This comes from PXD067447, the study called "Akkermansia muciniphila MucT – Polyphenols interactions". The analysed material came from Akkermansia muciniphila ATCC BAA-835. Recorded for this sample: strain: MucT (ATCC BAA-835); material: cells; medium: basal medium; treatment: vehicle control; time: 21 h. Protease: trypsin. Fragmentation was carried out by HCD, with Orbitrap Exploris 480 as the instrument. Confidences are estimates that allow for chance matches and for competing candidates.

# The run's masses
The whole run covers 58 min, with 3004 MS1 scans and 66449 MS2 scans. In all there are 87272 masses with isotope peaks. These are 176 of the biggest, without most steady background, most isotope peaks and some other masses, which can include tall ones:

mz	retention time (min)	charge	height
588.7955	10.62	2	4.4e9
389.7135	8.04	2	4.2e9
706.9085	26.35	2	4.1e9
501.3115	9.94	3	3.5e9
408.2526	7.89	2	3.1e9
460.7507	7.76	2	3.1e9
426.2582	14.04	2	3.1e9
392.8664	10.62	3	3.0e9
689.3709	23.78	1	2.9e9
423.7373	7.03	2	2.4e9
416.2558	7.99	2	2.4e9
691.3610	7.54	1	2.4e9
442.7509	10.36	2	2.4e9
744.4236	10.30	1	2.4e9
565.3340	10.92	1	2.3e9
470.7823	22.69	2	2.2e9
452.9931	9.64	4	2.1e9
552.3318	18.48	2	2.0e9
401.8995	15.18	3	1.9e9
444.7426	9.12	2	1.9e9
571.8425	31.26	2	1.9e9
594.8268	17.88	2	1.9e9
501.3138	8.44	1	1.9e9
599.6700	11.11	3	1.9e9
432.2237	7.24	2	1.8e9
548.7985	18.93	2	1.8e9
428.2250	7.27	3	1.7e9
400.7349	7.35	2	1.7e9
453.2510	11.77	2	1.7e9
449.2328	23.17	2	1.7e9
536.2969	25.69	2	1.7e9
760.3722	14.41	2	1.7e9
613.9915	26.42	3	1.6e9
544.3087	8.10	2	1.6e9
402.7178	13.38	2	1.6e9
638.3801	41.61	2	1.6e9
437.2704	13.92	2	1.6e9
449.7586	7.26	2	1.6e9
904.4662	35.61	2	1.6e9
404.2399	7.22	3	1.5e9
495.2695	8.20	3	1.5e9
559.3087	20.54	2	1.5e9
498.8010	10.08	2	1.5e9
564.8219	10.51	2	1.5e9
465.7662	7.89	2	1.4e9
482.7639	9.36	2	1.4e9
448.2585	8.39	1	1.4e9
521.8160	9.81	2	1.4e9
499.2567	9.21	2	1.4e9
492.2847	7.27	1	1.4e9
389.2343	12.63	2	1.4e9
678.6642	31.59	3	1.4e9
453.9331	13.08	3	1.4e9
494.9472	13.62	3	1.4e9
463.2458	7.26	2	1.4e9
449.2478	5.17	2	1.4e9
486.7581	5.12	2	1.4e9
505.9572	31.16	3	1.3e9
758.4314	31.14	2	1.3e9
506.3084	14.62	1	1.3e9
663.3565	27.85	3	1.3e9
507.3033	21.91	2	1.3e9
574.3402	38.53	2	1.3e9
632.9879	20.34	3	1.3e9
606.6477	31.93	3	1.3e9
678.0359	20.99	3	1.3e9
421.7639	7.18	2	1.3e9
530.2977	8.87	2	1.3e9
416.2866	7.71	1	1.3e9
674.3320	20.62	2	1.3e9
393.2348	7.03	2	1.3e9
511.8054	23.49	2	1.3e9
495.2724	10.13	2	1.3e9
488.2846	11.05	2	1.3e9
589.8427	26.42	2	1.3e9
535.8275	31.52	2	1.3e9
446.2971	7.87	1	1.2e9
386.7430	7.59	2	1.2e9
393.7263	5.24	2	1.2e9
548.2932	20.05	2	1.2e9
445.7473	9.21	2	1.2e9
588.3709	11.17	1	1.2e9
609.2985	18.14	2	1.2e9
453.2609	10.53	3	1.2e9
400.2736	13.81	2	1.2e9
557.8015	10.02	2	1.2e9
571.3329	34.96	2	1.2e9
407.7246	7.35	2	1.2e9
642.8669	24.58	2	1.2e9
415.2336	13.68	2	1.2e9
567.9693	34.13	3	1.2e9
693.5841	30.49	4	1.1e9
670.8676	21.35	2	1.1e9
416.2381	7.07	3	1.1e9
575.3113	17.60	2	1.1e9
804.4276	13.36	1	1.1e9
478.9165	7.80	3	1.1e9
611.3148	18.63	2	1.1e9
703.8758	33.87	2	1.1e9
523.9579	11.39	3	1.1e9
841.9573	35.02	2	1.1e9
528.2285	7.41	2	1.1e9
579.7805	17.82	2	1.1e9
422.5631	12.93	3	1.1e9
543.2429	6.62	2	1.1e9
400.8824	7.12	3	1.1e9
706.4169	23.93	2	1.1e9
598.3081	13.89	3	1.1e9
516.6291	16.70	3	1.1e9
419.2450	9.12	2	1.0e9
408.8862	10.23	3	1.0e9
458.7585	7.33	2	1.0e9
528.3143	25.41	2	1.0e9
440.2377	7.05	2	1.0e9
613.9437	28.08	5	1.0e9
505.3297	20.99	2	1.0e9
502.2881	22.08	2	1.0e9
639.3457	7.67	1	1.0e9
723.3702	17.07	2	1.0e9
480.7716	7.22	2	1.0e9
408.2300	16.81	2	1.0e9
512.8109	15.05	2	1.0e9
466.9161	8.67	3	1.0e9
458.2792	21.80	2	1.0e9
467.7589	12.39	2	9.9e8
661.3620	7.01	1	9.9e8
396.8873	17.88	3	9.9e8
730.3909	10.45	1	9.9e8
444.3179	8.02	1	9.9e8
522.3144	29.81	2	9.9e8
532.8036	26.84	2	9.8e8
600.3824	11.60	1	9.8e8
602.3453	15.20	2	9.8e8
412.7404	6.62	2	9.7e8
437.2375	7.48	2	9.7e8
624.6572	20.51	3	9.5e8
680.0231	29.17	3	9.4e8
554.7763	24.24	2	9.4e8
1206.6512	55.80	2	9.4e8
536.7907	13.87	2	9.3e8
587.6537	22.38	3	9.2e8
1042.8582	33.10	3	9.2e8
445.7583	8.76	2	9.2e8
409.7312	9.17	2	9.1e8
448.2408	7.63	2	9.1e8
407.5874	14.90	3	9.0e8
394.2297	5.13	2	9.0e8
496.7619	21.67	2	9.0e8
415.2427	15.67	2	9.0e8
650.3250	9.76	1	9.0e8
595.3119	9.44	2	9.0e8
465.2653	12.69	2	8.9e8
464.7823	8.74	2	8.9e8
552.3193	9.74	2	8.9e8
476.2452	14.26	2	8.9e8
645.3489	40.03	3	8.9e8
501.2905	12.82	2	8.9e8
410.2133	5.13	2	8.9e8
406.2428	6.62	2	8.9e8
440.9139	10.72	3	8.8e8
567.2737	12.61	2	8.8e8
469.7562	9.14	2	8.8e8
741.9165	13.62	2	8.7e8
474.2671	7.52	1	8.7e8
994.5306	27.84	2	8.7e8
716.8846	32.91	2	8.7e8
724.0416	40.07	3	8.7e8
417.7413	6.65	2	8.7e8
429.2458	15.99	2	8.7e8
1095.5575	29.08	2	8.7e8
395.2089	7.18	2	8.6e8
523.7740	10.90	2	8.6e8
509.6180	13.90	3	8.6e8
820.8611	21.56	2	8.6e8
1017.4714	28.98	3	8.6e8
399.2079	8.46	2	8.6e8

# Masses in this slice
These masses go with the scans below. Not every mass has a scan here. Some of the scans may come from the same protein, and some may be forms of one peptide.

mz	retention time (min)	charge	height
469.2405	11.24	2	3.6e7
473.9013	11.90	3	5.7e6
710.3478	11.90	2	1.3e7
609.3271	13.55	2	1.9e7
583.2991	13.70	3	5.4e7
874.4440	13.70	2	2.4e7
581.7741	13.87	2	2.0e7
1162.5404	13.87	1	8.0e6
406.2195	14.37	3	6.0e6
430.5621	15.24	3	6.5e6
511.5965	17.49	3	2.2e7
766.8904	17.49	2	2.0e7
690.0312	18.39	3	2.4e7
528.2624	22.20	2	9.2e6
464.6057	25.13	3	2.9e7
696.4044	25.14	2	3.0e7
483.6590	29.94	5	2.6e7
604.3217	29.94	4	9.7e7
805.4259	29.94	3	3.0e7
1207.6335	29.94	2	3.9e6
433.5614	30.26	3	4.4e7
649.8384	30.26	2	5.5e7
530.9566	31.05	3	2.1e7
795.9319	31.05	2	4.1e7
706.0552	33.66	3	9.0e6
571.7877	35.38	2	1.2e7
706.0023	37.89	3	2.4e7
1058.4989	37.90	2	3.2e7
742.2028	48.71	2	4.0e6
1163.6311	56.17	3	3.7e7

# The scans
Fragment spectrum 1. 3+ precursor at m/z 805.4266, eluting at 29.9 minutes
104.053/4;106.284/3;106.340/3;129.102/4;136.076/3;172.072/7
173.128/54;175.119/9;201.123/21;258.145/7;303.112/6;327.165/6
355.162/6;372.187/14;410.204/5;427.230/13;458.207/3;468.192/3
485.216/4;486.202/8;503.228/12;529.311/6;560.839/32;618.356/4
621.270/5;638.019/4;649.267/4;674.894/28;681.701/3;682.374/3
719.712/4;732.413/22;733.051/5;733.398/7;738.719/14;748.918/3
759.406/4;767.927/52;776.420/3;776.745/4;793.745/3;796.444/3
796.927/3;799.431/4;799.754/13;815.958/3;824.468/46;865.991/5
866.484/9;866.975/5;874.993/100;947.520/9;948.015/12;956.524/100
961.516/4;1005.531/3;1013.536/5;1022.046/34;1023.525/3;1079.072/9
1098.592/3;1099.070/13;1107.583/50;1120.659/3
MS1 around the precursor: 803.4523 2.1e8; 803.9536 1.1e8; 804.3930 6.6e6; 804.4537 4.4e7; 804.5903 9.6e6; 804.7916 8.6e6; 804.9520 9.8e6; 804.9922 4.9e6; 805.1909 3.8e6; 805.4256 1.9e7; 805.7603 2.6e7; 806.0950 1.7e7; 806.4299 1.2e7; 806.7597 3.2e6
Proposed peptide: SLGNMYTLADLDKLGHRPSAVR
Assignment confidence: almost certain, 99%
Protein: Cysteine--tRNA ligase (cysS, B2UQX2)
Annotation:
175.119 y1
529.311 y5
560.839 y10²⁺
618.356 y11²⁺
674.894 y12²⁺
732.413 y13²⁺
767.927 y14²⁺
824.468 y15²⁺
874.993 y16²⁺
956.524 y17²⁺
1022.046 y18²⁺
1079.072 y19²⁺
719.712 y19³⁺
1107.583 y20²⁺
738.719 y20³⁺
776.420 y21³⁺
201.123 b2
258.145 b3
372.187 b4
503.228 b5
759.406 y14-NH3²⁺
815.958 y15-NH3²⁺
865.991 y16-H2O²⁺
866.484 y16-NH3²⁺
947.520 y17-H2O²⁺
948.015 y17-NH3²⁺
1013.536 y18-NH3²⁺
1099.070 y20-NH3²⁺
355.162 b4-NH3
485.216 b5-H2O
486.202 b5-NH3
649.267 b6-NH3
173.128 a2
799.754 precursor-NH3³⁺
172.072 internal GN
303.112 internal GNM
104.053 imm M
136.076 imm Y

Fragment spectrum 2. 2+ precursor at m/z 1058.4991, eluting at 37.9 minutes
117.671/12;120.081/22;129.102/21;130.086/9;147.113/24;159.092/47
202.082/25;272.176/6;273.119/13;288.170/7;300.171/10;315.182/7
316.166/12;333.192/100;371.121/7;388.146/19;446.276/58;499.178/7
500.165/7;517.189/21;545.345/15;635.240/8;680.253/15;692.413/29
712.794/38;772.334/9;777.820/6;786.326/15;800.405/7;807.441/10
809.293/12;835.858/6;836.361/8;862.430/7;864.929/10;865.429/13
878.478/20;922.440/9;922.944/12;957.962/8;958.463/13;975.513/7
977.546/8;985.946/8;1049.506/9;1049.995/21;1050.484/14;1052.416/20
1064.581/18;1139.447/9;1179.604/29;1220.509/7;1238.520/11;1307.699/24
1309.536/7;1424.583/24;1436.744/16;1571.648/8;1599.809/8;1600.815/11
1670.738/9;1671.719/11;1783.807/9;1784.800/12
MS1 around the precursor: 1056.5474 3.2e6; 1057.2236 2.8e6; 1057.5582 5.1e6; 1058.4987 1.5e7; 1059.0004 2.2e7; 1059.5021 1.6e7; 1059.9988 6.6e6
Proposed peptide: SNADEYEKDSVADFVLWK
Assignment confidence: almost certain, 99%
Protein: Cysteine--tRNA ligase (cysS, B2UQX2)
Annotation:
147.113 y1
333.192 y2
446.276 y3
545.345 y4
692.413 y5
807.441 y6
878.478 y7
977.546 y8
1064.581 y9
1179.604 y10
1307.699 y11
1436.744 y12
1599.809 y13
800.405 y13²⁺
864.929 y14²⁺
922.440 y15²⁺
957.962 y16²⁺
202.082 b2
273.119 b3
388.146 b4
517.189 b5
680.253 b6
809.293 b7
1052.416 b9
1139.447 b10
1238.520 b11
1424.583 b13
712.794 b13²⁺
1571.648 b14
786.326 b14²⁺
835.858 b15²⁺
1783.807 b16
129.102 y1-H2O
130.086 y1-NH3
315.182 y2-H2O
316.166 y2-NH3
371.121 b4-NH3
499.178 b5-H2O
500.165 b5-NH3
1220.509 b11-H2O
777.820 b14-NH3²⁺
272.176 internal LW-CO
300.171 internal LW
120.081 imm F
159.092 imm W
836.361 b15²⁺ isotope
865.429 y14²⁺ isotope
922.944 y15²⁺ isotope
958.463 y16²⁺ isotope
1600.815 y13 isotope
1784.800 b16 isotope

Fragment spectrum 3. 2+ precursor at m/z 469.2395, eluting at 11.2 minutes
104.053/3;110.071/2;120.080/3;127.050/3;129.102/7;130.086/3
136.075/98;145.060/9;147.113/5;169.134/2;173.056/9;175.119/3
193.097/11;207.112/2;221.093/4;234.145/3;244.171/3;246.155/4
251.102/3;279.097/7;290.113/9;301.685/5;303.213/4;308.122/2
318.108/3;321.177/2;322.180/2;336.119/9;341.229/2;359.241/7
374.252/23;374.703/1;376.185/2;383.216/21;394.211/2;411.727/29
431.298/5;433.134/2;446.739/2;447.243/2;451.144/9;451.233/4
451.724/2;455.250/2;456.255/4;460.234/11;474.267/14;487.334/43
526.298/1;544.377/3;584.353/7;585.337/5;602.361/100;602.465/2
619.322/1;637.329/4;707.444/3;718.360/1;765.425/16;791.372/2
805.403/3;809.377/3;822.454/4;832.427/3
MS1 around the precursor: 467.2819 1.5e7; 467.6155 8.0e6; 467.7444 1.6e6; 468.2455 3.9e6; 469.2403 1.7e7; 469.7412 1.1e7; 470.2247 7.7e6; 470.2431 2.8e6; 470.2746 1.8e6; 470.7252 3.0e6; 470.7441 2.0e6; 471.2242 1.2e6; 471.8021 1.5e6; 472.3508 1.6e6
Proposed peptide: DGYDLARK
Assignment confidence: almost certain, 99%
Protein: Cysteine--tRNA ligase (cysS, B2UQX2)
Annotation:
147.113 y1
303.213 y2
374.252 y3
487.334 y4
244.171 y4²⁺
602.361 y5
301.685 y5²⁺
765.425 y6
383.216 y6²⁺
822.454 y7
411.727 y7²⁺
173.056 b2
336.119 b3
451.144 b4
791.372 b7
129.102 y1-H2O
130.086 y1-NH3
584.353 y5-H2O
585.337 y5-NH3
374.703 y6-NH3²⁺
318.108 b3-H2O
433.134 b4-H2O
145.060 a2
308.122 a3
460.234 precursor-H2O²⁺
193.097 internal GY-CO
221.093 internal GY
251.102 internal YD-CO
279.097 internal YD
341.229 internal LAR
456.255 internal DLAR
136.075 imm Y

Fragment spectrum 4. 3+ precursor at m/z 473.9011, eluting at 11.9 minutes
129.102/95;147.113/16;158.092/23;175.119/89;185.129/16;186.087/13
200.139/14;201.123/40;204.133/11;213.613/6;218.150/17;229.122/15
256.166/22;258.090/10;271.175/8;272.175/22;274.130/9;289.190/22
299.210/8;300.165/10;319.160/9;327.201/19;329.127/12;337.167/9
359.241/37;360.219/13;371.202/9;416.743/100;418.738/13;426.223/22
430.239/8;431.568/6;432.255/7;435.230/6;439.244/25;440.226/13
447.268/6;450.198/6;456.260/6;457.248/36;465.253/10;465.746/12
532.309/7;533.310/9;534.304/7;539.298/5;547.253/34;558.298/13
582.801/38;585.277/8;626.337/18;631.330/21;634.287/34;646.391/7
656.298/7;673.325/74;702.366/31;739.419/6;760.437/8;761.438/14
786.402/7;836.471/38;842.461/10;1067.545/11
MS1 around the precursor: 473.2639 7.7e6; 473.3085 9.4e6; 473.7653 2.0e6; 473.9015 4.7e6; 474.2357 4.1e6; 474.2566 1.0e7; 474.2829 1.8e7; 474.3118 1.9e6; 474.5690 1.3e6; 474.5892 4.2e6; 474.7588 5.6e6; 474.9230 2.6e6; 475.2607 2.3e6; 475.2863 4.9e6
Proposed peptide: TRTAQDISPMDGK
Assignment confidence: almost certain, 99%
Protein: Cysteine--tRNA ligase (cysS, B2UQX2)
Annotation:
147.113 y1
204.133 y2
319.160 y3
450.198 y4
547.253 y5
274.130 y5²⁺
634.287 y6
430.239 b4
558.298 b5
673.325 b6
337.167 b6²⁺
786.402 b7
129.102 y1-H2O
656.298 b6-NH3
Likely co-fragmented peptide: GAKPGCAPLSIHGGR, charge 3, m/z 474.26; its peaks: y1 175.119, b7 585.277, y6 626.337, y7 739.419, y8 836.471, y11 1067.545

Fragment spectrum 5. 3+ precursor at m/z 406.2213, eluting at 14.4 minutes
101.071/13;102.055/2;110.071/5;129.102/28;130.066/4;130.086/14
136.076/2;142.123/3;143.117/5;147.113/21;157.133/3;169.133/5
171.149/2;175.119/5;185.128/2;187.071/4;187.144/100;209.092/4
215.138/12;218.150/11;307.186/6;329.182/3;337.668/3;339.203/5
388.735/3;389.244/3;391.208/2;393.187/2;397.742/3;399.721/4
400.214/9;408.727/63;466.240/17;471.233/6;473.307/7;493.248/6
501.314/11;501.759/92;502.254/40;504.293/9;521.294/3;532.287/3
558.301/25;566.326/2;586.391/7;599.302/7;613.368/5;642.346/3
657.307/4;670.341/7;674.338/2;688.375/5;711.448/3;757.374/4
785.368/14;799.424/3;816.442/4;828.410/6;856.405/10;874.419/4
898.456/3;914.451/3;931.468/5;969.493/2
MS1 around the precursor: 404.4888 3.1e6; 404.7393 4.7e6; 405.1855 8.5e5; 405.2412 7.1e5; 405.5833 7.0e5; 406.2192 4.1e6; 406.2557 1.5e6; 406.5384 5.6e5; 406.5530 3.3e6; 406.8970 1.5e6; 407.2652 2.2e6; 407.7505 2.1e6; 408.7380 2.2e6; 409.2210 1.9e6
Proposed peptide: TLADQRWQAK
Assignment confidence: almost certain, 99%
Protein: Cysteine--tRNA ligase (cysS, B2UQX2)
Annotation:
147.113 y1
218.150 y2
532.287 y4
816.442 y6
408.727 y6²⁺
931.468 y7
466.240 y7²⁺
501.759 y8²⁺
558.301 y9²⁺
215.138 b2
129.102 y1-H2O
130.086 y1-NH3
329.182 y3-NH3
799.424 y6-NH3
914.451 y7-NH3
493.248 y8-NH3²⁺
187.144 a2
400.214 precursor-H2O³⁺
157.133 internal LA-CO
185.128 internal LA
187.071 internal AD
471.233 internal ADQR
599.302 internal QRWQ
101.071 imm Q

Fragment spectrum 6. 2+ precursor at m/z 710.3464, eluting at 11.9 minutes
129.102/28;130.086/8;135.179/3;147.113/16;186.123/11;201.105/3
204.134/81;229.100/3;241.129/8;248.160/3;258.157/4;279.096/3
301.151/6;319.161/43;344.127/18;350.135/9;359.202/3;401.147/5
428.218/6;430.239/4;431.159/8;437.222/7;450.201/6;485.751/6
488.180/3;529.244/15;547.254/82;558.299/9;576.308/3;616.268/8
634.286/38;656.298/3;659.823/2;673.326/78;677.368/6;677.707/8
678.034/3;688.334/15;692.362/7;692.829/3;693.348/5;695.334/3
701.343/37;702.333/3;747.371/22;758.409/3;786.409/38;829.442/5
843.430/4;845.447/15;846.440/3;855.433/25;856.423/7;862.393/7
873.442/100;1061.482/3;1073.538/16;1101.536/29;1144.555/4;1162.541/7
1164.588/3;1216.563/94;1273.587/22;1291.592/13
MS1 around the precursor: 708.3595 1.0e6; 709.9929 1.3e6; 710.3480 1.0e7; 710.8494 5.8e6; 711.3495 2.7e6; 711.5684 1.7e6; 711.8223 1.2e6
The same neutral mass as scan 4, in a different charge state and at about the same time. Shared peaks include that scan's b6, b7, y1, y2, y3, y4, y5 and y6.
Proposed peptide: TRTAQDISPMDGK
Assignment confidence: almost certain, 99%
Protein: Cysteine--tRNA ligase (cysS, B2UQX2)
Annotation:
147.113 y1
204.134 y2
319.161 y3
450.201 y4
547.254 y5
634.286 y6
747.371 y7
862.393 y8
1162.541 y11
659.823 y12²⁺
258.157 b2
359.202 b3
430.239 b4
558.299 b5
673.326 b6
786.409 b7
873.442 b8
437.222 b8²⁺
485.751 b9²⁺
1101.536 b10
1216.563 b11
1273.587 b12
129.102 y1-H2O
130.086 y1-NH3
186.123 y2-H2O
301.151 y3-H2O
529.244 y5-H2O
241.129 b2-NH3
656.298 b6-NH3
855.433 b8-H2O
856.423 b8-NH3
428.218 b8-H2O²⁺
758.409 a7
845.447 a8
1073.538 a10
701.343 precursor-H2O²⁺
201.105 internal PM-CO
229.100 internal PM
344.127 internal PMD
401.147 internal PMDG
431.159 internal SPMD

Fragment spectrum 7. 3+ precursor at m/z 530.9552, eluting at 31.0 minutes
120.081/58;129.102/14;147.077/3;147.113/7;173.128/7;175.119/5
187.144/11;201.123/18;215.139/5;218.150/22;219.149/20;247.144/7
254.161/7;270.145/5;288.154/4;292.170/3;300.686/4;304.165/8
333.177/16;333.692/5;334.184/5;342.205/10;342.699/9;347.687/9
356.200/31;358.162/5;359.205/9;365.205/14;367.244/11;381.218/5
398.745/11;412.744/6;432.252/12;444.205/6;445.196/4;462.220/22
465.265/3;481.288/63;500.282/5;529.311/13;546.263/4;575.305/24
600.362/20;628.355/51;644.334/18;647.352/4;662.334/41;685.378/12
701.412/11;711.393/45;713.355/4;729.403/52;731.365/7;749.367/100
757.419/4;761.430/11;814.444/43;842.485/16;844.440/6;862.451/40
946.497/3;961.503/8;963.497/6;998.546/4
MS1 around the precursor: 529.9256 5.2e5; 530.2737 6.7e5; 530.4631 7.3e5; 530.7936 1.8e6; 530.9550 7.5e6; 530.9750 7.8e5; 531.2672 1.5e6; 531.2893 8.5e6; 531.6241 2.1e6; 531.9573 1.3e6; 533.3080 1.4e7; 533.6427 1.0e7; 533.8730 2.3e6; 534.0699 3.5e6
Proposed peptide: RPLNFTLSSLEDAK
Assignment confidence: almost certain, 99%
Protein: Cysteine--tRNA ligase (cysS, B2UQX2)
Annotation:
147.113 y1
218.150 y2
333.177 y3
462.220 y4
575.305 y5
288.154 y5²⁺
662.334 y6
749.367 y7
862.451 y8
963.497 y9
254.161 b2
367.244 b3
481.288 b4
628.355 b5
729.403 b6
365.205 b6²⁺
842.485 b7
465.265 b8²⁺
129.102 y1-H2O
201.123 y2-NH3
444.205 y4-H2O
445.196 y4-NH3
844.440 y8-H2O
175.119 b3-H2O²⁺
711.393 b6-H2O
356.200 b6-H2O²⁺
412.744 b7-H2O²⁺
998.546 b9-H2O
600.362 a5
701.412 a6
187.144 internal TL-CO
215.139 internal TL
358.162 internal LED
120.081 imm F

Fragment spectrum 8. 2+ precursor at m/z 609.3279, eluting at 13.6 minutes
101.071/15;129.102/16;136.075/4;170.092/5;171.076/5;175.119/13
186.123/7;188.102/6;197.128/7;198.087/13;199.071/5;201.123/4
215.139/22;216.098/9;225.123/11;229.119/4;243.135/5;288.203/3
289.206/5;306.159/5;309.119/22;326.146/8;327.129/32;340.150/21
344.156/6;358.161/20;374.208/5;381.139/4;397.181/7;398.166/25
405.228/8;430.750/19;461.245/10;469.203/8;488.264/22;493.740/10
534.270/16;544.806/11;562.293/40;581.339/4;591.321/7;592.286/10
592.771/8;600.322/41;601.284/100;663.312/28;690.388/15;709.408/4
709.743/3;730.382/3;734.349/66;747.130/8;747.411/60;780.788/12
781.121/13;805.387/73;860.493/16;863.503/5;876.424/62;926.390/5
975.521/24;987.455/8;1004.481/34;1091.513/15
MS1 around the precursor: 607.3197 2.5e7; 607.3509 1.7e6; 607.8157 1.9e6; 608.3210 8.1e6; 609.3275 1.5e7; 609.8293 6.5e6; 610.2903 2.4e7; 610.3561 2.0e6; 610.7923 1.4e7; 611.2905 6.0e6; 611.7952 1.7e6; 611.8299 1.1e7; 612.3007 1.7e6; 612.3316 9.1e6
Proposed peptide: ELDLGKTANTR
Assignment confidence: almost certain, 99%
Protein: Cysteine--tRNA ligase (cysS, B2UQX2)
Annotation:
175.119 y1
461.245 y4
562.293 y5
690.388 y6
747.411 y7
374.208 y7²⁺
860.493 y8
430.750 y8²⁺
975.521 y9
488.264 y9²⁺
544.806 y10²⁺
243.135 b2
358.161 b3
730.382 y7-NH3
225.123 b2-H2O
340.150 b3-H2O
215.139 a2
600.322 precursor-H2O²⁺
Likely co-fragmented peptide: QSQAAAEEVMR, charge 2, m/z 610.29; its peaks: b2 216.098, y2 306.159, b3 344.156, y3 405.228, y4 534.270, y5 663.312, y6 734.349, y7 805.387, y8 876.424, y9 1004.481, y10 1091.513

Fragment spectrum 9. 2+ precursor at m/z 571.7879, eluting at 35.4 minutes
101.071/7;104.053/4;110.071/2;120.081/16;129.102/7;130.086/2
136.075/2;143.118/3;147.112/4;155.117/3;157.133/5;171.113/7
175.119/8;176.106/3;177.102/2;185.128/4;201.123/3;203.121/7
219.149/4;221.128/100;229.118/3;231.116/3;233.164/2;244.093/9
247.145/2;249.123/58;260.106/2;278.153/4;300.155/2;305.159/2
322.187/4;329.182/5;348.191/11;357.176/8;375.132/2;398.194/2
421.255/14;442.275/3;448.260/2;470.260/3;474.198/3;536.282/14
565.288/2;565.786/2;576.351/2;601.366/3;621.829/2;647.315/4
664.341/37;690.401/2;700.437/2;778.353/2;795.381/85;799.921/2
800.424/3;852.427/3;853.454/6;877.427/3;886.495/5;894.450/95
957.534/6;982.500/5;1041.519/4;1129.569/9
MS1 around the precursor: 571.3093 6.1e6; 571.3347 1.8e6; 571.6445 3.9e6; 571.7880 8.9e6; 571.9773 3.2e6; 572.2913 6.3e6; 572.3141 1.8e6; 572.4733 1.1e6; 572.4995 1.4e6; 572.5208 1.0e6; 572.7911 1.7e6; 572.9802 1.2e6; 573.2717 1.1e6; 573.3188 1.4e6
Proposed peptide: TFVMQDVFR
Assignment confidence: almost certain, 99%
Protein: Cysteine--tRNA ligase (cysS, B2UQX2)
Annotation:
175.119 y1
322.187 y2
421.255 y3
536.282 y4
664.341 y5
795.381 y6
398.194 y6²⁺
894.450 y7
1041.519 y8
249.123 b2
348.191 b3
305.159 y2-NH3
647.315 y5-NH3
778.353 y6-NH3
877.427 y7-NH3
231.116 b2-H2O
221.128 a2
219.149 internal FV-CO
244.093 internal QD
247.145 internal FV
260.106 internal MQ
375.132 internal MQD
474.198 internal VMQD
101.071 imm Q
104.053 imm M
120.081 imm F
Likely co-fragmented peptide: LGADLLFEYNKAVMK, charge 3, m/z 571.31; its peaks: y1 147.112, b2 171.113, y2 278.153, b4 357.176, y4 448.260, b5 470.260, y5 576.351, y6 690.401, y7 853.454, y8 982.500, y9 1129.569

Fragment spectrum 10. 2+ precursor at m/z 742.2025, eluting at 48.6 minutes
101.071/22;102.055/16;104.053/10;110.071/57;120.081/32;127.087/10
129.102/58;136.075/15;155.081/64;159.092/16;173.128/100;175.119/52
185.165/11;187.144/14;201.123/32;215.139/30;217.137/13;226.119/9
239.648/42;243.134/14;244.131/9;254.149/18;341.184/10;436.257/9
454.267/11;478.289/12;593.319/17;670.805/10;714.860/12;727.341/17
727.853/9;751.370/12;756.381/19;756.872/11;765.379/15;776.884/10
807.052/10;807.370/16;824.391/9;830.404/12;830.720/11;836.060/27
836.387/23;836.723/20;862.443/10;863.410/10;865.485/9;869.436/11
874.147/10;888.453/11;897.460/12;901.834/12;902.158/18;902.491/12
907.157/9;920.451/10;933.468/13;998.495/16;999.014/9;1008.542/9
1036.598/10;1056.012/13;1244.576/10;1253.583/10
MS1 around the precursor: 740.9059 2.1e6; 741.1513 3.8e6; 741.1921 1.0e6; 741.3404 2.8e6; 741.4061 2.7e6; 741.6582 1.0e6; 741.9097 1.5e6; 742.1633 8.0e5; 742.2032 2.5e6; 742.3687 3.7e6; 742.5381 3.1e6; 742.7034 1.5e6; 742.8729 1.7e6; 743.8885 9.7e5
Proposed peptide: not identified

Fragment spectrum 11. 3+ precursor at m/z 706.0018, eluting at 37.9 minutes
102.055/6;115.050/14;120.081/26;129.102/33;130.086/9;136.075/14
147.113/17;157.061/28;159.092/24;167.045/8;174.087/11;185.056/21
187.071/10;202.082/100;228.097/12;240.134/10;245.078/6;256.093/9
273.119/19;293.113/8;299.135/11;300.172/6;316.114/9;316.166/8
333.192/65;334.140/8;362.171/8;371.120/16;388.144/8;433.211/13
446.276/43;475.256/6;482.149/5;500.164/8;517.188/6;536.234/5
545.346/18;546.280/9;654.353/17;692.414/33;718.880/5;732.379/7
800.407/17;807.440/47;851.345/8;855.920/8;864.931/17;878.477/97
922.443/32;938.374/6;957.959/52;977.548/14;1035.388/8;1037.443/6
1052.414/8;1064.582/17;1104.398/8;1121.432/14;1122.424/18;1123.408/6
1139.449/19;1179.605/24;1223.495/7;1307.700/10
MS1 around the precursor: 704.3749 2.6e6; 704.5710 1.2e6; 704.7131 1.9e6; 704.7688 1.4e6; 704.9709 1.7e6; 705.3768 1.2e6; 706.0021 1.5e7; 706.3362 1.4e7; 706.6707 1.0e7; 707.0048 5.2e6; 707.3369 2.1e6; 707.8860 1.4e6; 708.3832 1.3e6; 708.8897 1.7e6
The same neutral mass as scan 2, at another charge and at about the same time. Recurring here: that scan's y8, y9, y10, y11, y13²⁺, y14²⁺, y15²⁺ and y16²⁺.
Proposed peptide: SNADEYEKDSVADFVLWK
Assignment confidence: almost certain, 99%
Protein: Cysteine--tRNA ligase (cysS, B2UQX2)
Annotation:
147.113 y1
333.192 y2
446.276 y3
545.346 y4
692.414 y5
807.440 y6
878.477 y7
977.548 y8
1064.582 y9
1179.605 y10
1307.700 y11
654.353 y11²⁺
718.880 y12²⁺
800.407 y13²⁺
864.931 y14²⁺
922.443 y15²⁺
957.959 y16²⁺
202.082 b2
273.119 b3
388.144 b4
517.188 b5
1052.414 b9
1139.449 b10
129.102 y1-H2O
130.086 y1-NH3
316.166 y2-NH3
855.920 y14-H2O²⁺
185.056 b2-NH3
256.093 b3-NH3
371.120 b4-NH3
500.164 b5-NH3
1035.388 b9-NH3
1121.432 b10-H2O
1122.424 b10-NH3
174.087 a2
187.071 internal AD
245.078 internal DE
293.113 internal EY
300.172 internal LW
316.114 internal ADE
334.140 internal ADF
362.171 internal DFV
433.211 internal VADF
475.256 internal DFVL
536.234 internal YEKD
102.055 imm E
120.081 imm F
136.075 imm Y
159.092 imm W

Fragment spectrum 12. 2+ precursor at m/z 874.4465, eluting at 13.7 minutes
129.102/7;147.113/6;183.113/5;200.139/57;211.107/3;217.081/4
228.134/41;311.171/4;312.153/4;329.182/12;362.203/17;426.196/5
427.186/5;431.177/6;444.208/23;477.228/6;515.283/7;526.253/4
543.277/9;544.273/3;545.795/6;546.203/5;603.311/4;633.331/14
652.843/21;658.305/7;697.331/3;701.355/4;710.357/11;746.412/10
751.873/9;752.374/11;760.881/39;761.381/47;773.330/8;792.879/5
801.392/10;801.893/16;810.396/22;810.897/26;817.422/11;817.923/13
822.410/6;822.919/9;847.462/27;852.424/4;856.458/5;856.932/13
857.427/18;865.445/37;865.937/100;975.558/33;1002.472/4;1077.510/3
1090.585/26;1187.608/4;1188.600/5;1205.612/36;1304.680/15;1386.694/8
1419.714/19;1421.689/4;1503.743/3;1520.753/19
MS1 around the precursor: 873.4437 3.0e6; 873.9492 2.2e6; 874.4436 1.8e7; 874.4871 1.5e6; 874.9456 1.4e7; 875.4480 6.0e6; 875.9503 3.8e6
Proposed peptide: NLTDVDDKTIRDSQK
Assignment confidence: almost certain, 99%
Protein: Cysteine--tRNA ligase (cysS, B2UQX2)
Annotation:
147.113 y1
362.203 y3
477.228 y4
633.331 y5
746.412 y6
847.462 y7
975.558 y8
1090.585 y9
545.795 y9²⁺
1205.612 y10
603.311 y10²⁺
1304.680 y11
652.843 y11²⁺
1419.714 y12
710.357 y12²⁺
1520.753 y13
760.881 y13²⁺
817.422 y14²⁺
228.134 b2
329.182 b3
444.208 b4
543.277 b5
658.305 b6
773.330 b7
1002.472 b9
1386.694 b12
801.392 b14²⁺
129.102 y1-H2O
1187.608 y10-H2O
701.355 y12-H2O²⁺
751.873 y13-H2O²⁺
752.374 y13-NH3²⁺
211.107 b2-NH3
311.171 b3-H2O
312.153 b3-NH3
426.196 b4-H2O
427.186 b4-NH3
526.253 b5-NH3
792.879 b14-NH3²⁺
200.139 a2
515.283 a5
865.445 precursor-H2O²⁺
865.937 precursor-NH3²⁺
217.081 internal TD
431.177 internal TDVD
761.381 y13²⁺ isotope
801.893 b14²⁺ isotope
817.923 y14²⁺ isotope

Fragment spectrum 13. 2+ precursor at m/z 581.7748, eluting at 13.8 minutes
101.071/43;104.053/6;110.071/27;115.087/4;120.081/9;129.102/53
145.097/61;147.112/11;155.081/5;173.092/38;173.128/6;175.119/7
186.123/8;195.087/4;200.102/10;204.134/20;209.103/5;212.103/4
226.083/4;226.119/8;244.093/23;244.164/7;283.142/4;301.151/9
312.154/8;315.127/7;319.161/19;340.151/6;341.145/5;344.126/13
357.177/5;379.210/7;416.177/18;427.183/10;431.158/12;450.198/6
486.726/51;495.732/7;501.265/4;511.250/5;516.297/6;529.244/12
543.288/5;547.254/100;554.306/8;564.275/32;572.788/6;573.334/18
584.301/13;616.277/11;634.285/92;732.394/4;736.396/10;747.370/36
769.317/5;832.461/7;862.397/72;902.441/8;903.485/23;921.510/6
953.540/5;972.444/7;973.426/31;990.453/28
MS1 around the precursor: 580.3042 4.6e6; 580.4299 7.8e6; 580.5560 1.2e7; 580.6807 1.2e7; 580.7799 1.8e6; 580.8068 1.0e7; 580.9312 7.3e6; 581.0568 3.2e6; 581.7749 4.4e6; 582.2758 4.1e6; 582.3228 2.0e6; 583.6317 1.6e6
Against scan 6, the neutral mass is about 257.14 Da lighter. Shared peaks include that scan's y1, y2, y3, y4, y5, y6, y7 and y8. Moved by the same mass: that scan's b4 to 173.092 (b2 here), b5 to 301.151 (b3 here), b6 to 416.177 (b4 here).
Proposed peptide: TAQDISPMDGK
Assignment confidence: almost certain, 99%
Protein: Cysteine--tRNA ligase (cysS, B2UQX2)
Annotation:
147.112 y1
204.134 y2
319.161 y3
450.198 y4
547.254 y5
634.285 y6
747.370 y7
862.397 y8
990.453 y9
495.732 y9²⁺
173.092 b2
301.151 b3
416.177 b4
129.102 y1-H2O
186.123 y2-H2O
529.244 y5-H2O
616.277 y6-H2O
972.444 y9-H2O
973.426 y9-NH3
486.726 y9-H2O²⁺
155.081 b2-H2O
283.142 b3-H2O
511.250 b5-H2O
145.097 a2
200.102 internal AQ
244.093 internal QD
315.127 internal AQD
344.126 internal PMD
357.177 internal QDI
431.158 internal SPMD
101.071 imm Q
104.053 imm M

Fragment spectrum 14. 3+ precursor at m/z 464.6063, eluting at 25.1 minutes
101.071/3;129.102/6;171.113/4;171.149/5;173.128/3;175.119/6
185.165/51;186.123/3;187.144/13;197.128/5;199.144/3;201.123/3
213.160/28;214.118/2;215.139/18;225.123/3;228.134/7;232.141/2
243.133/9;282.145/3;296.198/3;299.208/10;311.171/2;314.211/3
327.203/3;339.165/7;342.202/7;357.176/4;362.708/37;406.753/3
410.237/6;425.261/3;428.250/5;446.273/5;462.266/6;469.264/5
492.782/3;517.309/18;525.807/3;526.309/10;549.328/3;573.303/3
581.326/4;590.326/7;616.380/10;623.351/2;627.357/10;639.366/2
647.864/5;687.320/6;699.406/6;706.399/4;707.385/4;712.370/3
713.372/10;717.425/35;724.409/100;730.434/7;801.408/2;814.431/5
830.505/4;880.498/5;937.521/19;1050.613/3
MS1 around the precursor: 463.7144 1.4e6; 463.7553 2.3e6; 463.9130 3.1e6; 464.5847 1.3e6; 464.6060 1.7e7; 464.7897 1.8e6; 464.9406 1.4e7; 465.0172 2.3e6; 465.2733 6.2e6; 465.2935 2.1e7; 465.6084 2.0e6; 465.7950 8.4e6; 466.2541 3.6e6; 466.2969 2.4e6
Proposed peptide: VLELGGVPTTHIR
Assignment confidence: almost certain, 99%
Protein: Cysteine--tRNA ligase (cysS, B2UQX2)
Annotation:
175.119 y1
425.261 y3
526.309 y4
627.357 y5
724.409 y6
362.708 y6²⁺
880.498 y8
937.521 y9
469.264 y9²⁺
1050.613 y10
525.807 y10²⁺
590.326 y11²⁺
213.160 b2
342.202 b3
706.399 y6-H2O
707.385 y6-NH3
581.326 y11-H2O²⁺
185.165 a2
171.113 internal LG
197.128 internal VP
214.118 internal GGV
215.139 internal LE-CO
225.123 internal LE-H2O
228.134 internal LGG
243.133 internal LE
311.171 internal GGVP
327.203 internal LGGV
357.176 internal ELGG
Likely co-fragmented peptide: VLTVASALR, charge 2, m/z 465.29; its peaks: y4 446.273, y5 517.309, y6 616.380, y7 717.425, y8 830.505

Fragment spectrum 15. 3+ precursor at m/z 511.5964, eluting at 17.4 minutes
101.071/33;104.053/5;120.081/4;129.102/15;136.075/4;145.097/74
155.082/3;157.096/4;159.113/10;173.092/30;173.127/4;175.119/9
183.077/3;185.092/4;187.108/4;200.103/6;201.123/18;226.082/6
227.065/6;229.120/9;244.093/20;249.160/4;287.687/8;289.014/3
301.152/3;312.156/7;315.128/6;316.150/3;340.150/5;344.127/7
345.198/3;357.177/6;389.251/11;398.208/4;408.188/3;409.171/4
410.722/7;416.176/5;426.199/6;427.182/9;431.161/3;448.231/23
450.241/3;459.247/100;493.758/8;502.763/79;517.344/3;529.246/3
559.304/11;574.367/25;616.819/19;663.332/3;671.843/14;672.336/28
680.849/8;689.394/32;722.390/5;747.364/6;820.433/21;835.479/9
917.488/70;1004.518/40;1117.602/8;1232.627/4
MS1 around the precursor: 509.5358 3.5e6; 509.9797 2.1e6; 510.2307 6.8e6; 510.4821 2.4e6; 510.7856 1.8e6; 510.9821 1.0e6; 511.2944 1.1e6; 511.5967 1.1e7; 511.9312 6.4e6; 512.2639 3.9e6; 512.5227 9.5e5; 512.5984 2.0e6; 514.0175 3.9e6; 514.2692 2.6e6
Against scan 13, this peptide measures about 370.23 Da heavier. Shared peaks include that scan's b2, b3 and b4. Shifted by that mass: that scan's y1 to 517.344 (y4 here), y2 to 574.367 (y5 here), y3 to 689.394 (y6 here), y4 to 820.433 (y7 here), y5 to 917.488 (y8 here).
Proposed peptide: TAQDISPMDGKTLR
Assignment confidence: almost certain, 99%
Protein: Cysteine--tRNA ligase (cysS, B2UQX2)
Annotation:
175.119 y1
389.251 y3
517.344 y4
574.367 y5
287.687 y5²⁺
689.394 y6
345.198 y6²⁺
820.433 y7
410.722 y7²⁺
917.488 y8
459.247 y8²⁺
1004.518 y9
502.763 y9²⁺
1117.602 y10
559.304 y10²⁺
1232.627 y11
616.819 y11²⁺
680.849 y12²⁺
173.092 b2
301.152 b3
416.176 b4
450.241 y8-H2O²⁺
493.758 y9-H2O²⁺
671.843 y12-H2O²⁺
672.336 y12-NH3²⁺
155.082 b2-H2O
145.097 a2
157.096 internal SP-CO
173.127 internal IS-CO
185.092 internal SP
200.103 internal AQ
201.123 internal IS
229.120 internal DI
244.093 internal QD
315.128 internal AQD
316.150 internal DIS
344.127 internal PMD
357.177 internal QDI
431.161 internal SPMD
529.246 internal PMDGK
101.071 imm Q
104.053 imm M

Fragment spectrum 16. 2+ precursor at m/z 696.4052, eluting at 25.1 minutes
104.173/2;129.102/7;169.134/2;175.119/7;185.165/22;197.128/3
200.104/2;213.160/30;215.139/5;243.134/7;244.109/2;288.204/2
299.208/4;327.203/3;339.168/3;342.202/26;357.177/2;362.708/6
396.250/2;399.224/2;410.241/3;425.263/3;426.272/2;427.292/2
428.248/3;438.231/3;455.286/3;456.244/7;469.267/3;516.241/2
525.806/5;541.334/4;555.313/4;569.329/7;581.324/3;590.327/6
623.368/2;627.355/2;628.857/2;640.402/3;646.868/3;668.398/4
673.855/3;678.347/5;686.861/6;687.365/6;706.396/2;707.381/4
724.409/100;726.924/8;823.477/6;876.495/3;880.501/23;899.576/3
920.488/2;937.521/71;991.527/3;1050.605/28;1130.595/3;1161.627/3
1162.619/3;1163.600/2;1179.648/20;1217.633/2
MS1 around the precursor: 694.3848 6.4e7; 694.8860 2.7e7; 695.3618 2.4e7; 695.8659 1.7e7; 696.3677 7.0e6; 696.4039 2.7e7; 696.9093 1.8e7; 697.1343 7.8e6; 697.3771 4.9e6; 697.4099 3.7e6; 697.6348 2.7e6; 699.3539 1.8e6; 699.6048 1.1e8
Same neutral mass as scan 14, in a different charge state and at about the same time. Recurring here: that scan's y6, y6²⁺, y8, y9, y9²⁺, y10, y10²⁺ and y11²⁺.
Proposed peptide: VLELGGVPTTHIR
Assignment confidence: almost certain, 99%
Protein: Cysteine--tRNA ligase (cysS, B2UQX2)
Annotation:
175.119 y1
288.204 y2
425.263 y3
627.355 y5
724.409 y6
362.708 y6²⁺
823.477 y7
880.501 y8
937.521 y9
469.267 y9²⁺
1050.605 y10
525.806 y10²⁺
1179.648 y11
590.327 y11²⁺
646.868 y12²⁺
213.160 b2
342.202 b3
455.286 b4
569.329 b6
668.398 b7
706.396 y6-H2O
707.381 y6-NH3
920.488 y9-NH3
1161.627 y11-H2O
1162.619 y11-NH3
581.324 y11-H2O²⁺
185.165 a2
427.292 a4
541.334 a6
640.402 a7
169.134 internal VP-CO
197.128 internal VP
215.139 internal LE-CO
243.134 internal LE
327.203 internal LGGV
357.177 internal ELGG
399.224 internal VPTT

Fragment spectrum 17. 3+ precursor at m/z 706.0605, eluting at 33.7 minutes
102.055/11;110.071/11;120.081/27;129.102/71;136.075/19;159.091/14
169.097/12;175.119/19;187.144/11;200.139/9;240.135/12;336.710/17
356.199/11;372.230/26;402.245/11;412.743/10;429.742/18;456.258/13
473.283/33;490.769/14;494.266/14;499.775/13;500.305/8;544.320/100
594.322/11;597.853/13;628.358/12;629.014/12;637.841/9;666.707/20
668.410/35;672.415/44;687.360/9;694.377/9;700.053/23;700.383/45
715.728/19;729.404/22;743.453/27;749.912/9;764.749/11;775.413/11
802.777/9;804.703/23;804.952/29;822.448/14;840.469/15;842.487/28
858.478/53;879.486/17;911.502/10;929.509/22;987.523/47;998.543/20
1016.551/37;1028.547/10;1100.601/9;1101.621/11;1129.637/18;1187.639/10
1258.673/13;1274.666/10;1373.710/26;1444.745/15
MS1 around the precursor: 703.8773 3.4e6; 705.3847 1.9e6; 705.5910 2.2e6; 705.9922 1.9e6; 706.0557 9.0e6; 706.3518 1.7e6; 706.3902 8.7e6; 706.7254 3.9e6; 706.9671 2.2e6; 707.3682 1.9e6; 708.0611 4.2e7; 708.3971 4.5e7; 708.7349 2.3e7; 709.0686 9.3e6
Against scan 7, the neutral mass is about 525.32 Da heavier. The peaks in common include scan 7's b5, b6 and b7. Shifted by that mass: scan 7's y1 to 672.415 (y6 here), y2 to 743.453 (y7 here), y3 to 858.478 (y8 here), y4 to 987.523 (y9 here), y5 to 1100.601 (y10 here).
Proposed peptide: RPLNFTLSSLEDAKAALNR
Assignment confidence: highly likely, 90%
Protein: Cysteine--tRNA ligase (cysS, B2UQX2)
Annotation:
175.119 y1
402.245 y3
473.283 y4
544.320 y5
672.415 y6
336.710 y6²⁺
743.453 y7
372.230 y7²⁺
858.478 y8
429.742 y8²⁺
987.523 y9
494.266 y9²⁺
1100.601 y10
1187.639 y11
594.322 y11²⁺
1274.666 y12
637.841 y12²⁺
694.377 y13²⁺
628.358 b5
729.404 b6
842.487 b7
929.509 b8
1016.551 b9
1129.637 b10
1258.673 b11
1373.710 b12
687.360 b12²⁺
1444.745 b13
822.448 b15²⁺
456.258 y4-NH3
840.469 y8-H2O
356.199 b6-H2O²⁺
412.743 b7-H2O²⁺
911.502 b8-H2O
998.543 b9-H2O
499.775 b9-H2O²⁺
700.053 precursor-H2O³⁺
700.383 precursor-NH3³⁺
200.139 internal AK
102.055 imm E
120.081 imm F

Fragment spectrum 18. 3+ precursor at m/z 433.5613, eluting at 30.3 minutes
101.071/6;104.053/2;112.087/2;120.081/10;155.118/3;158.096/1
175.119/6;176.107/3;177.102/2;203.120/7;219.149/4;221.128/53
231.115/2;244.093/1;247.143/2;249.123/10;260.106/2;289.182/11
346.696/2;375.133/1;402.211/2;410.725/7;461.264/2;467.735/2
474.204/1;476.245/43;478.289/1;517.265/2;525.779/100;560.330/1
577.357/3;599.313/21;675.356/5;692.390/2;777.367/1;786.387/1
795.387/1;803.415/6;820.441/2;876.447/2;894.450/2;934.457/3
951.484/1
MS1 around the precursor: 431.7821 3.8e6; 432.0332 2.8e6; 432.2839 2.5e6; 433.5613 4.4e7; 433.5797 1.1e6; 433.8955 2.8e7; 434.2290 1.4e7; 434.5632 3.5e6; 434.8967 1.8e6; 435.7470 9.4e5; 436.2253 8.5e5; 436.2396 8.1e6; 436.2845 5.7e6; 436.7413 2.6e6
Compared with scan 9, the neutral mass is about 156.10 Da heavier. The peaks in common include that scan's b2 and y1. Moved by the same mass: that scan's y2 to 478.289 (y3 here), y3 to 577.357 (y4 here), y4 to 692.390 (y5 here), y5 to 820.441 (y6 here), y6 to 951.484 (y7 here).
Proposed peptide: TFVMQDVFRR
Assignment confidence: almost certain, 99%
Protein: Cysteine--tRNA ligase (cysS, B2UQX2)
Annotation:
175.119 y1
478.289 y3
577.357 y4
289.182 y4²⁺
692.390 y5
346.696 y5²⁺
820.441 y6
410.725 y6²⁺
951.484 y7
476.245 y7²⁺
525.779 y8²⁺
599.313 y9²⁺
249.123 b2
461.264 y3-NH3
560.330 y4-NH3
675.356 y5-NH3
803.415 y6-NH3
402.211 y6-NH3²⁺
934.457 y7-NH3
467.735 y7-NH3²⁺
517.265 y8-NH3²⁺
231.115 b2-H2O
221.128 a2
219.149 internal FV-CO
244.093 internal QD
247.143 internal FV
260.106 internal MQ
375.133 internal MQD
474.204 internal VMQD
101.071 imm Q
104.053 imm M
112.087 imm R-NH3
120.081 imm F

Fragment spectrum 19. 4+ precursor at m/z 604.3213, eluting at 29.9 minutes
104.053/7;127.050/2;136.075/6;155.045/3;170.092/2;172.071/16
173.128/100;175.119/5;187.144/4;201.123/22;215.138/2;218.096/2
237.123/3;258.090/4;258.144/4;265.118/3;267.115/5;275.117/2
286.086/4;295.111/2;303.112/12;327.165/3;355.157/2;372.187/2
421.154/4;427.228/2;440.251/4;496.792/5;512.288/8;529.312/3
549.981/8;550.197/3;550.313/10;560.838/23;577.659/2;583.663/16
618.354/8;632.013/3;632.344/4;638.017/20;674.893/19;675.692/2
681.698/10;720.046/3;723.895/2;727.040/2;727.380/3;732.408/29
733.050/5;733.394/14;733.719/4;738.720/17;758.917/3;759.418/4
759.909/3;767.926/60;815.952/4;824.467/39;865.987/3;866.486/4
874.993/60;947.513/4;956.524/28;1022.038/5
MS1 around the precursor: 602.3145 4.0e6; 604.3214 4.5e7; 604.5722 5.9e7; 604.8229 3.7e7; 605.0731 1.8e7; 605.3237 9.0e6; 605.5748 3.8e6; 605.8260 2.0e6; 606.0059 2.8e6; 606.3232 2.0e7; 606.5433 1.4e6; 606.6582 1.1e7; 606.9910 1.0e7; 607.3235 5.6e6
The same neutral mass as scan 1, at another charge and at about the same time. Shared peaks include scan 1's y12²⁺, y13²⁺, y14²⁺, y15²⁺, y16²⁺, y17²⁺, y18²⁺ and y20³⁺.
Proposed peptide: SLGNMYTLADLDKLGHRPSAVR
Assignment confidence: almost certain, 99%
Protein: Cysteine--tRNA ligase (cysS, B2UQX2)
Annotation:
175.119 y1
529.312 y5
440.251 y8²⁺
496.792 y9²⁺
560.838 y10²⁺
618.354 y11²⁺
674.893 y12²⁺
732.408 y13²⁺
767.926 y14²⁺
512.288 y14³⁺
824.467 y15²⁺
549.981 y15³⁺
874.993 y16²⁺
583.663 y16³⁺
956.524 y17²⁺
638.017 y17³⁺
1022.038 y18²⁺
681.698 y18³⁺
738.720 y20³⁺
201.123 b2
258.144 b3
372.187 b4
723.895 y13-NH3²⁺
758.917 y14-H2O²⁺
759.418 y14-NH3²⁺
815.952 y15-NH3²⁺
865.987 y16-H2O²⁺
866.486 y16-NH3²⁺
947.513 y17-H2O²⁺
355.157 b4-NH3
173.128 a2
172.071 internal GN
187.144 internal TL-CO
215.138 internal TL
237.123 internal YT-CO
265.118 internal YT
267.115 internal MY-CO
295.111 internal MY
303.112 internal GNM
104.053 imm M
136.075 imm Y
550.313 y15³⁺ isotope

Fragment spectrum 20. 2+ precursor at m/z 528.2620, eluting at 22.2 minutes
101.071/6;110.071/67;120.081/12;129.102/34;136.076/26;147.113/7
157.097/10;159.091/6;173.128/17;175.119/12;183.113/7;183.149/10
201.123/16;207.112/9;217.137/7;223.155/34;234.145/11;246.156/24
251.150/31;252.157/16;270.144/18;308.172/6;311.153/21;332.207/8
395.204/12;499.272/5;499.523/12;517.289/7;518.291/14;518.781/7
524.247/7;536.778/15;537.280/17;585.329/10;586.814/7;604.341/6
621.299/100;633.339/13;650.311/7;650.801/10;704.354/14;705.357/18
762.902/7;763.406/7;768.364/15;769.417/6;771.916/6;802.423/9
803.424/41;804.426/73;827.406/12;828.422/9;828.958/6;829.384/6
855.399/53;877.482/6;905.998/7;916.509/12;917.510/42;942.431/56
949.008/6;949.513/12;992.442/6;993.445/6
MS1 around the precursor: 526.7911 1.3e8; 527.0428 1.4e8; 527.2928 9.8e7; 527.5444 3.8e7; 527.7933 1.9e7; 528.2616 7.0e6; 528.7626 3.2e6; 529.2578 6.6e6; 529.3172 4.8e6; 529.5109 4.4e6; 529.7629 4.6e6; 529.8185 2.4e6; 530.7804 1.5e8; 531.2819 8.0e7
Proposed peptide: ISSFPEYGR
Assignment confidence: almost certain, 99%
Protein: Cysteine--tRNA ligase (cysS, B2UQX2)
Annotation:
175.119 y1
395.204 y3
524.247 y4
621.299 y5
311.153 y5²⁺
768.364 y6
855.399 y7
942.431 y8
201.123 b2
183.113 b2-H2O
270.144 b3-H2O
173.128 a2
120.081 imm F
136.076 imm Y

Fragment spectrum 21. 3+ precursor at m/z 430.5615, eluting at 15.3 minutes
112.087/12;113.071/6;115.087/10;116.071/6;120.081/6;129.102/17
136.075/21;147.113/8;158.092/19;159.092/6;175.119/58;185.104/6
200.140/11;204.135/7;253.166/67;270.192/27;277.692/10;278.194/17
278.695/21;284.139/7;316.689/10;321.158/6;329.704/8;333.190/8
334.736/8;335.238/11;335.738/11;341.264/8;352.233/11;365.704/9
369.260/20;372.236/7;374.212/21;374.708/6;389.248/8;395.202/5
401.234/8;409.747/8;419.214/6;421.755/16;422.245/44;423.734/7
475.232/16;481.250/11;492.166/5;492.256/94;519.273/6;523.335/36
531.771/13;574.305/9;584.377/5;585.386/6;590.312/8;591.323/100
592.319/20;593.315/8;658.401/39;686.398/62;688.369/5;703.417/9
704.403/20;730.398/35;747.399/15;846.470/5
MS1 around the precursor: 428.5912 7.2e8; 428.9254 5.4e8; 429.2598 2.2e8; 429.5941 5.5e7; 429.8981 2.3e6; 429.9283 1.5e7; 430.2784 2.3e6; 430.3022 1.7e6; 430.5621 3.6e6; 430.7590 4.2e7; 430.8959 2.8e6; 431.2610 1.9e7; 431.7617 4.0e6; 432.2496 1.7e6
Compared with scan 12, the neutral mass is about 458.22 Da lighter. Moved by the same mass, divided by the ion's charge: that scan's y5 to 175.119 (y1 here), y7 to 389.248 (y3 here), y9²⁺ to 316.689 (y5²⁺ here), y10 to 747.399 (y6 here), y11 to 846.470 (y7 here).
Proposed peptide: NLTDVDDKTIR
Assignment confidence: highly likely, 90%
Protein: Cysteine--tRNA ligase (cysS, B2UQX2)
Annotation:
175.119 y1
389.248 y3
316.689 y5²⁺
747.399 y6
846.470 y7
423.734 y7²⁺
481.250 y8²⁺
531.771 y9²⁺
158.092 y1-NH3
200.140 a2
112.087 imm R-NH3
Likely co-fragmented peptide: IRVPGYR, charge 2, m/z 430.76; its peaks: b2 270.192, b3 369.260, y3 395.202, y4 492.256, b5 523.335, y5 591.323, b6 686.398

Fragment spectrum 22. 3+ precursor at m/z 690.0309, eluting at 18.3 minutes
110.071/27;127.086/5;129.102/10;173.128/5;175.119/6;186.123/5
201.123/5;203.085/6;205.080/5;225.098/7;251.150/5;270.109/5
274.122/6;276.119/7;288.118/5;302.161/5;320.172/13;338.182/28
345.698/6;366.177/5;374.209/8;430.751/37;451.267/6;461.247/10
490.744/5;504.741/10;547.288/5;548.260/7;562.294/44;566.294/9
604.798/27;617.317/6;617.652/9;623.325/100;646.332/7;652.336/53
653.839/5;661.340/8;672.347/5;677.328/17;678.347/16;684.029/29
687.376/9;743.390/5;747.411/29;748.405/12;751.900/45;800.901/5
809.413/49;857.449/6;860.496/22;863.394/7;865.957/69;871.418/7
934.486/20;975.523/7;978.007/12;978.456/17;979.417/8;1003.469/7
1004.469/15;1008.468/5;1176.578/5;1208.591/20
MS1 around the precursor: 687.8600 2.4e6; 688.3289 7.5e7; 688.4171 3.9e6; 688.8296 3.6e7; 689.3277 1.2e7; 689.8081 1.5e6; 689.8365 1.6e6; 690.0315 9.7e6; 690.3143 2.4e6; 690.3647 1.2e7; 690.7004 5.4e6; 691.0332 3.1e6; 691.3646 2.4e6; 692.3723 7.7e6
Against scan 8, the neutral mass is about 850.43 Da heavier. Shared peaks include that scan's y1, y4, y5, y7, y7²⁺, y8, y8²⁺ and y9. Shifted by that mass: scan 8's b3 to 1208.591 (b10 here).
Proposed peptide: LSHLDERELDLGKTANTR
Assignment confidence: almost certain, 99%
Protein: Cysteine--tRNA ligase (cysS, B2UQX2)
Annotation:
175.119 y1
461.247 y4
562.294 y5
345.698 y6²⁺
747.411 y7
374.209 y7²⁺
860.496 y8
430.751 y8²⁺
975.523 y9
687.376 y12²⁺
751.900 y13²⁺
809.413 y14²⁺
865.957 y15²⁺
934.486 y16²⁺
623.325 y16³⁺
978.007 y17²⁺
201.123 b2
338.182 b3
451.267 b4
566.294 b5
490.744 b8²⁺
547.288 b9²⁺
1208.591 b10
604.798 b10²⁺
661.340 b11²⁺
743.390 y13-NH3²⁺
800.901 y14-NH3²⁺
857.449 y15-NH3²⁺
320.172 b3-H2O
677.328 b6-H2O
652.336 b11-H2O²⁺
173.128 a2
684.029 precursor-H2O³⁺
186.123 internal GK
225.098 internal SH
251.150 internal HL
366.177 internal HLD
110.071 imm H

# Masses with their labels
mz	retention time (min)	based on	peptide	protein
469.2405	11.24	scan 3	DGYDLARK	cysS
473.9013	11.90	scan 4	TRTAQDISPMDGK	cysS
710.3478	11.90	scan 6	TRTAQDISPMDGK	cysS
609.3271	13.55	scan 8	ELDLGKTANTR	cysS
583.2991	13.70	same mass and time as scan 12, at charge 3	NLTDVDDKTIRDSQK	cysS
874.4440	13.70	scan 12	NLTDVDDKTIRDSQK	cysS
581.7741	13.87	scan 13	TAQDISPMDGK	cysS
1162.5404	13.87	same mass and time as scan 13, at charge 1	TAQDISPMDGK	cysS
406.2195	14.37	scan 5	TLADQRWQAK	cysS
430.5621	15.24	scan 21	NLTDVDDKTIR	cysS
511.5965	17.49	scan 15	TAQDISPMDGKTLR	cysS
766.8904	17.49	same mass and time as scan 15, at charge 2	TAQDISPMDGKTLR	cysS
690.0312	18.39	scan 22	LSHLDERELDLGKTANTR	cysS
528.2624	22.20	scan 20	ISSFPEYGR	cysS
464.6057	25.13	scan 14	VLELGGVPTTHIR	cysS
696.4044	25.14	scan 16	VLELGGVPTTHIR	cysS
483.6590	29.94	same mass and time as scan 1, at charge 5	SLGNMYTLADLDKLGHRPSAVR	cysS
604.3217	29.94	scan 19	SLGNMYTLADLDKLGHRPSAVR	cysS
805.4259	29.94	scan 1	SLGNMYTLADLDKLGHRPSAVR	cysS
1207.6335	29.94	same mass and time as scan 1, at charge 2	SLGNMYTLADLDKLGHRPSAVR	cysS
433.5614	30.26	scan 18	TFVMQDVFRR	cysS
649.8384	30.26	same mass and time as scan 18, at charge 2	TFVMQDVFRR	cysS
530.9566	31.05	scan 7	RPLNFTLSSLEDAK	cysS
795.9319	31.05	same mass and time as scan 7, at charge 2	RPLNFTLSSLEDAK	cysS
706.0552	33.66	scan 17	RPLNFTLSSLEDAKAALNR	cysS
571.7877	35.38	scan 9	TFVMQDVFR	cysS
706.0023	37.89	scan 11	SNADEYEKDSVADFVLWK	cysS
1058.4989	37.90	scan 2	SNADEYEKDSVADFVLWK	cysS
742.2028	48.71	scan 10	unlabelled	-
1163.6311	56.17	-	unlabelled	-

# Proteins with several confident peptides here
- Scans 1, 2, 3, 4, 5, 6, 7, 8, 9, 11, 12, 13, 14, 15, 16, 17, 18, 19, 20, 21 and 22: 17 peptides of Cysteine--tRNA ligase (cysS, B2UQX2). These scans cover residues 9-24, 43-80, 146-190, 277-298, 308-326, 428-437 and 464-471 of its 471 residues.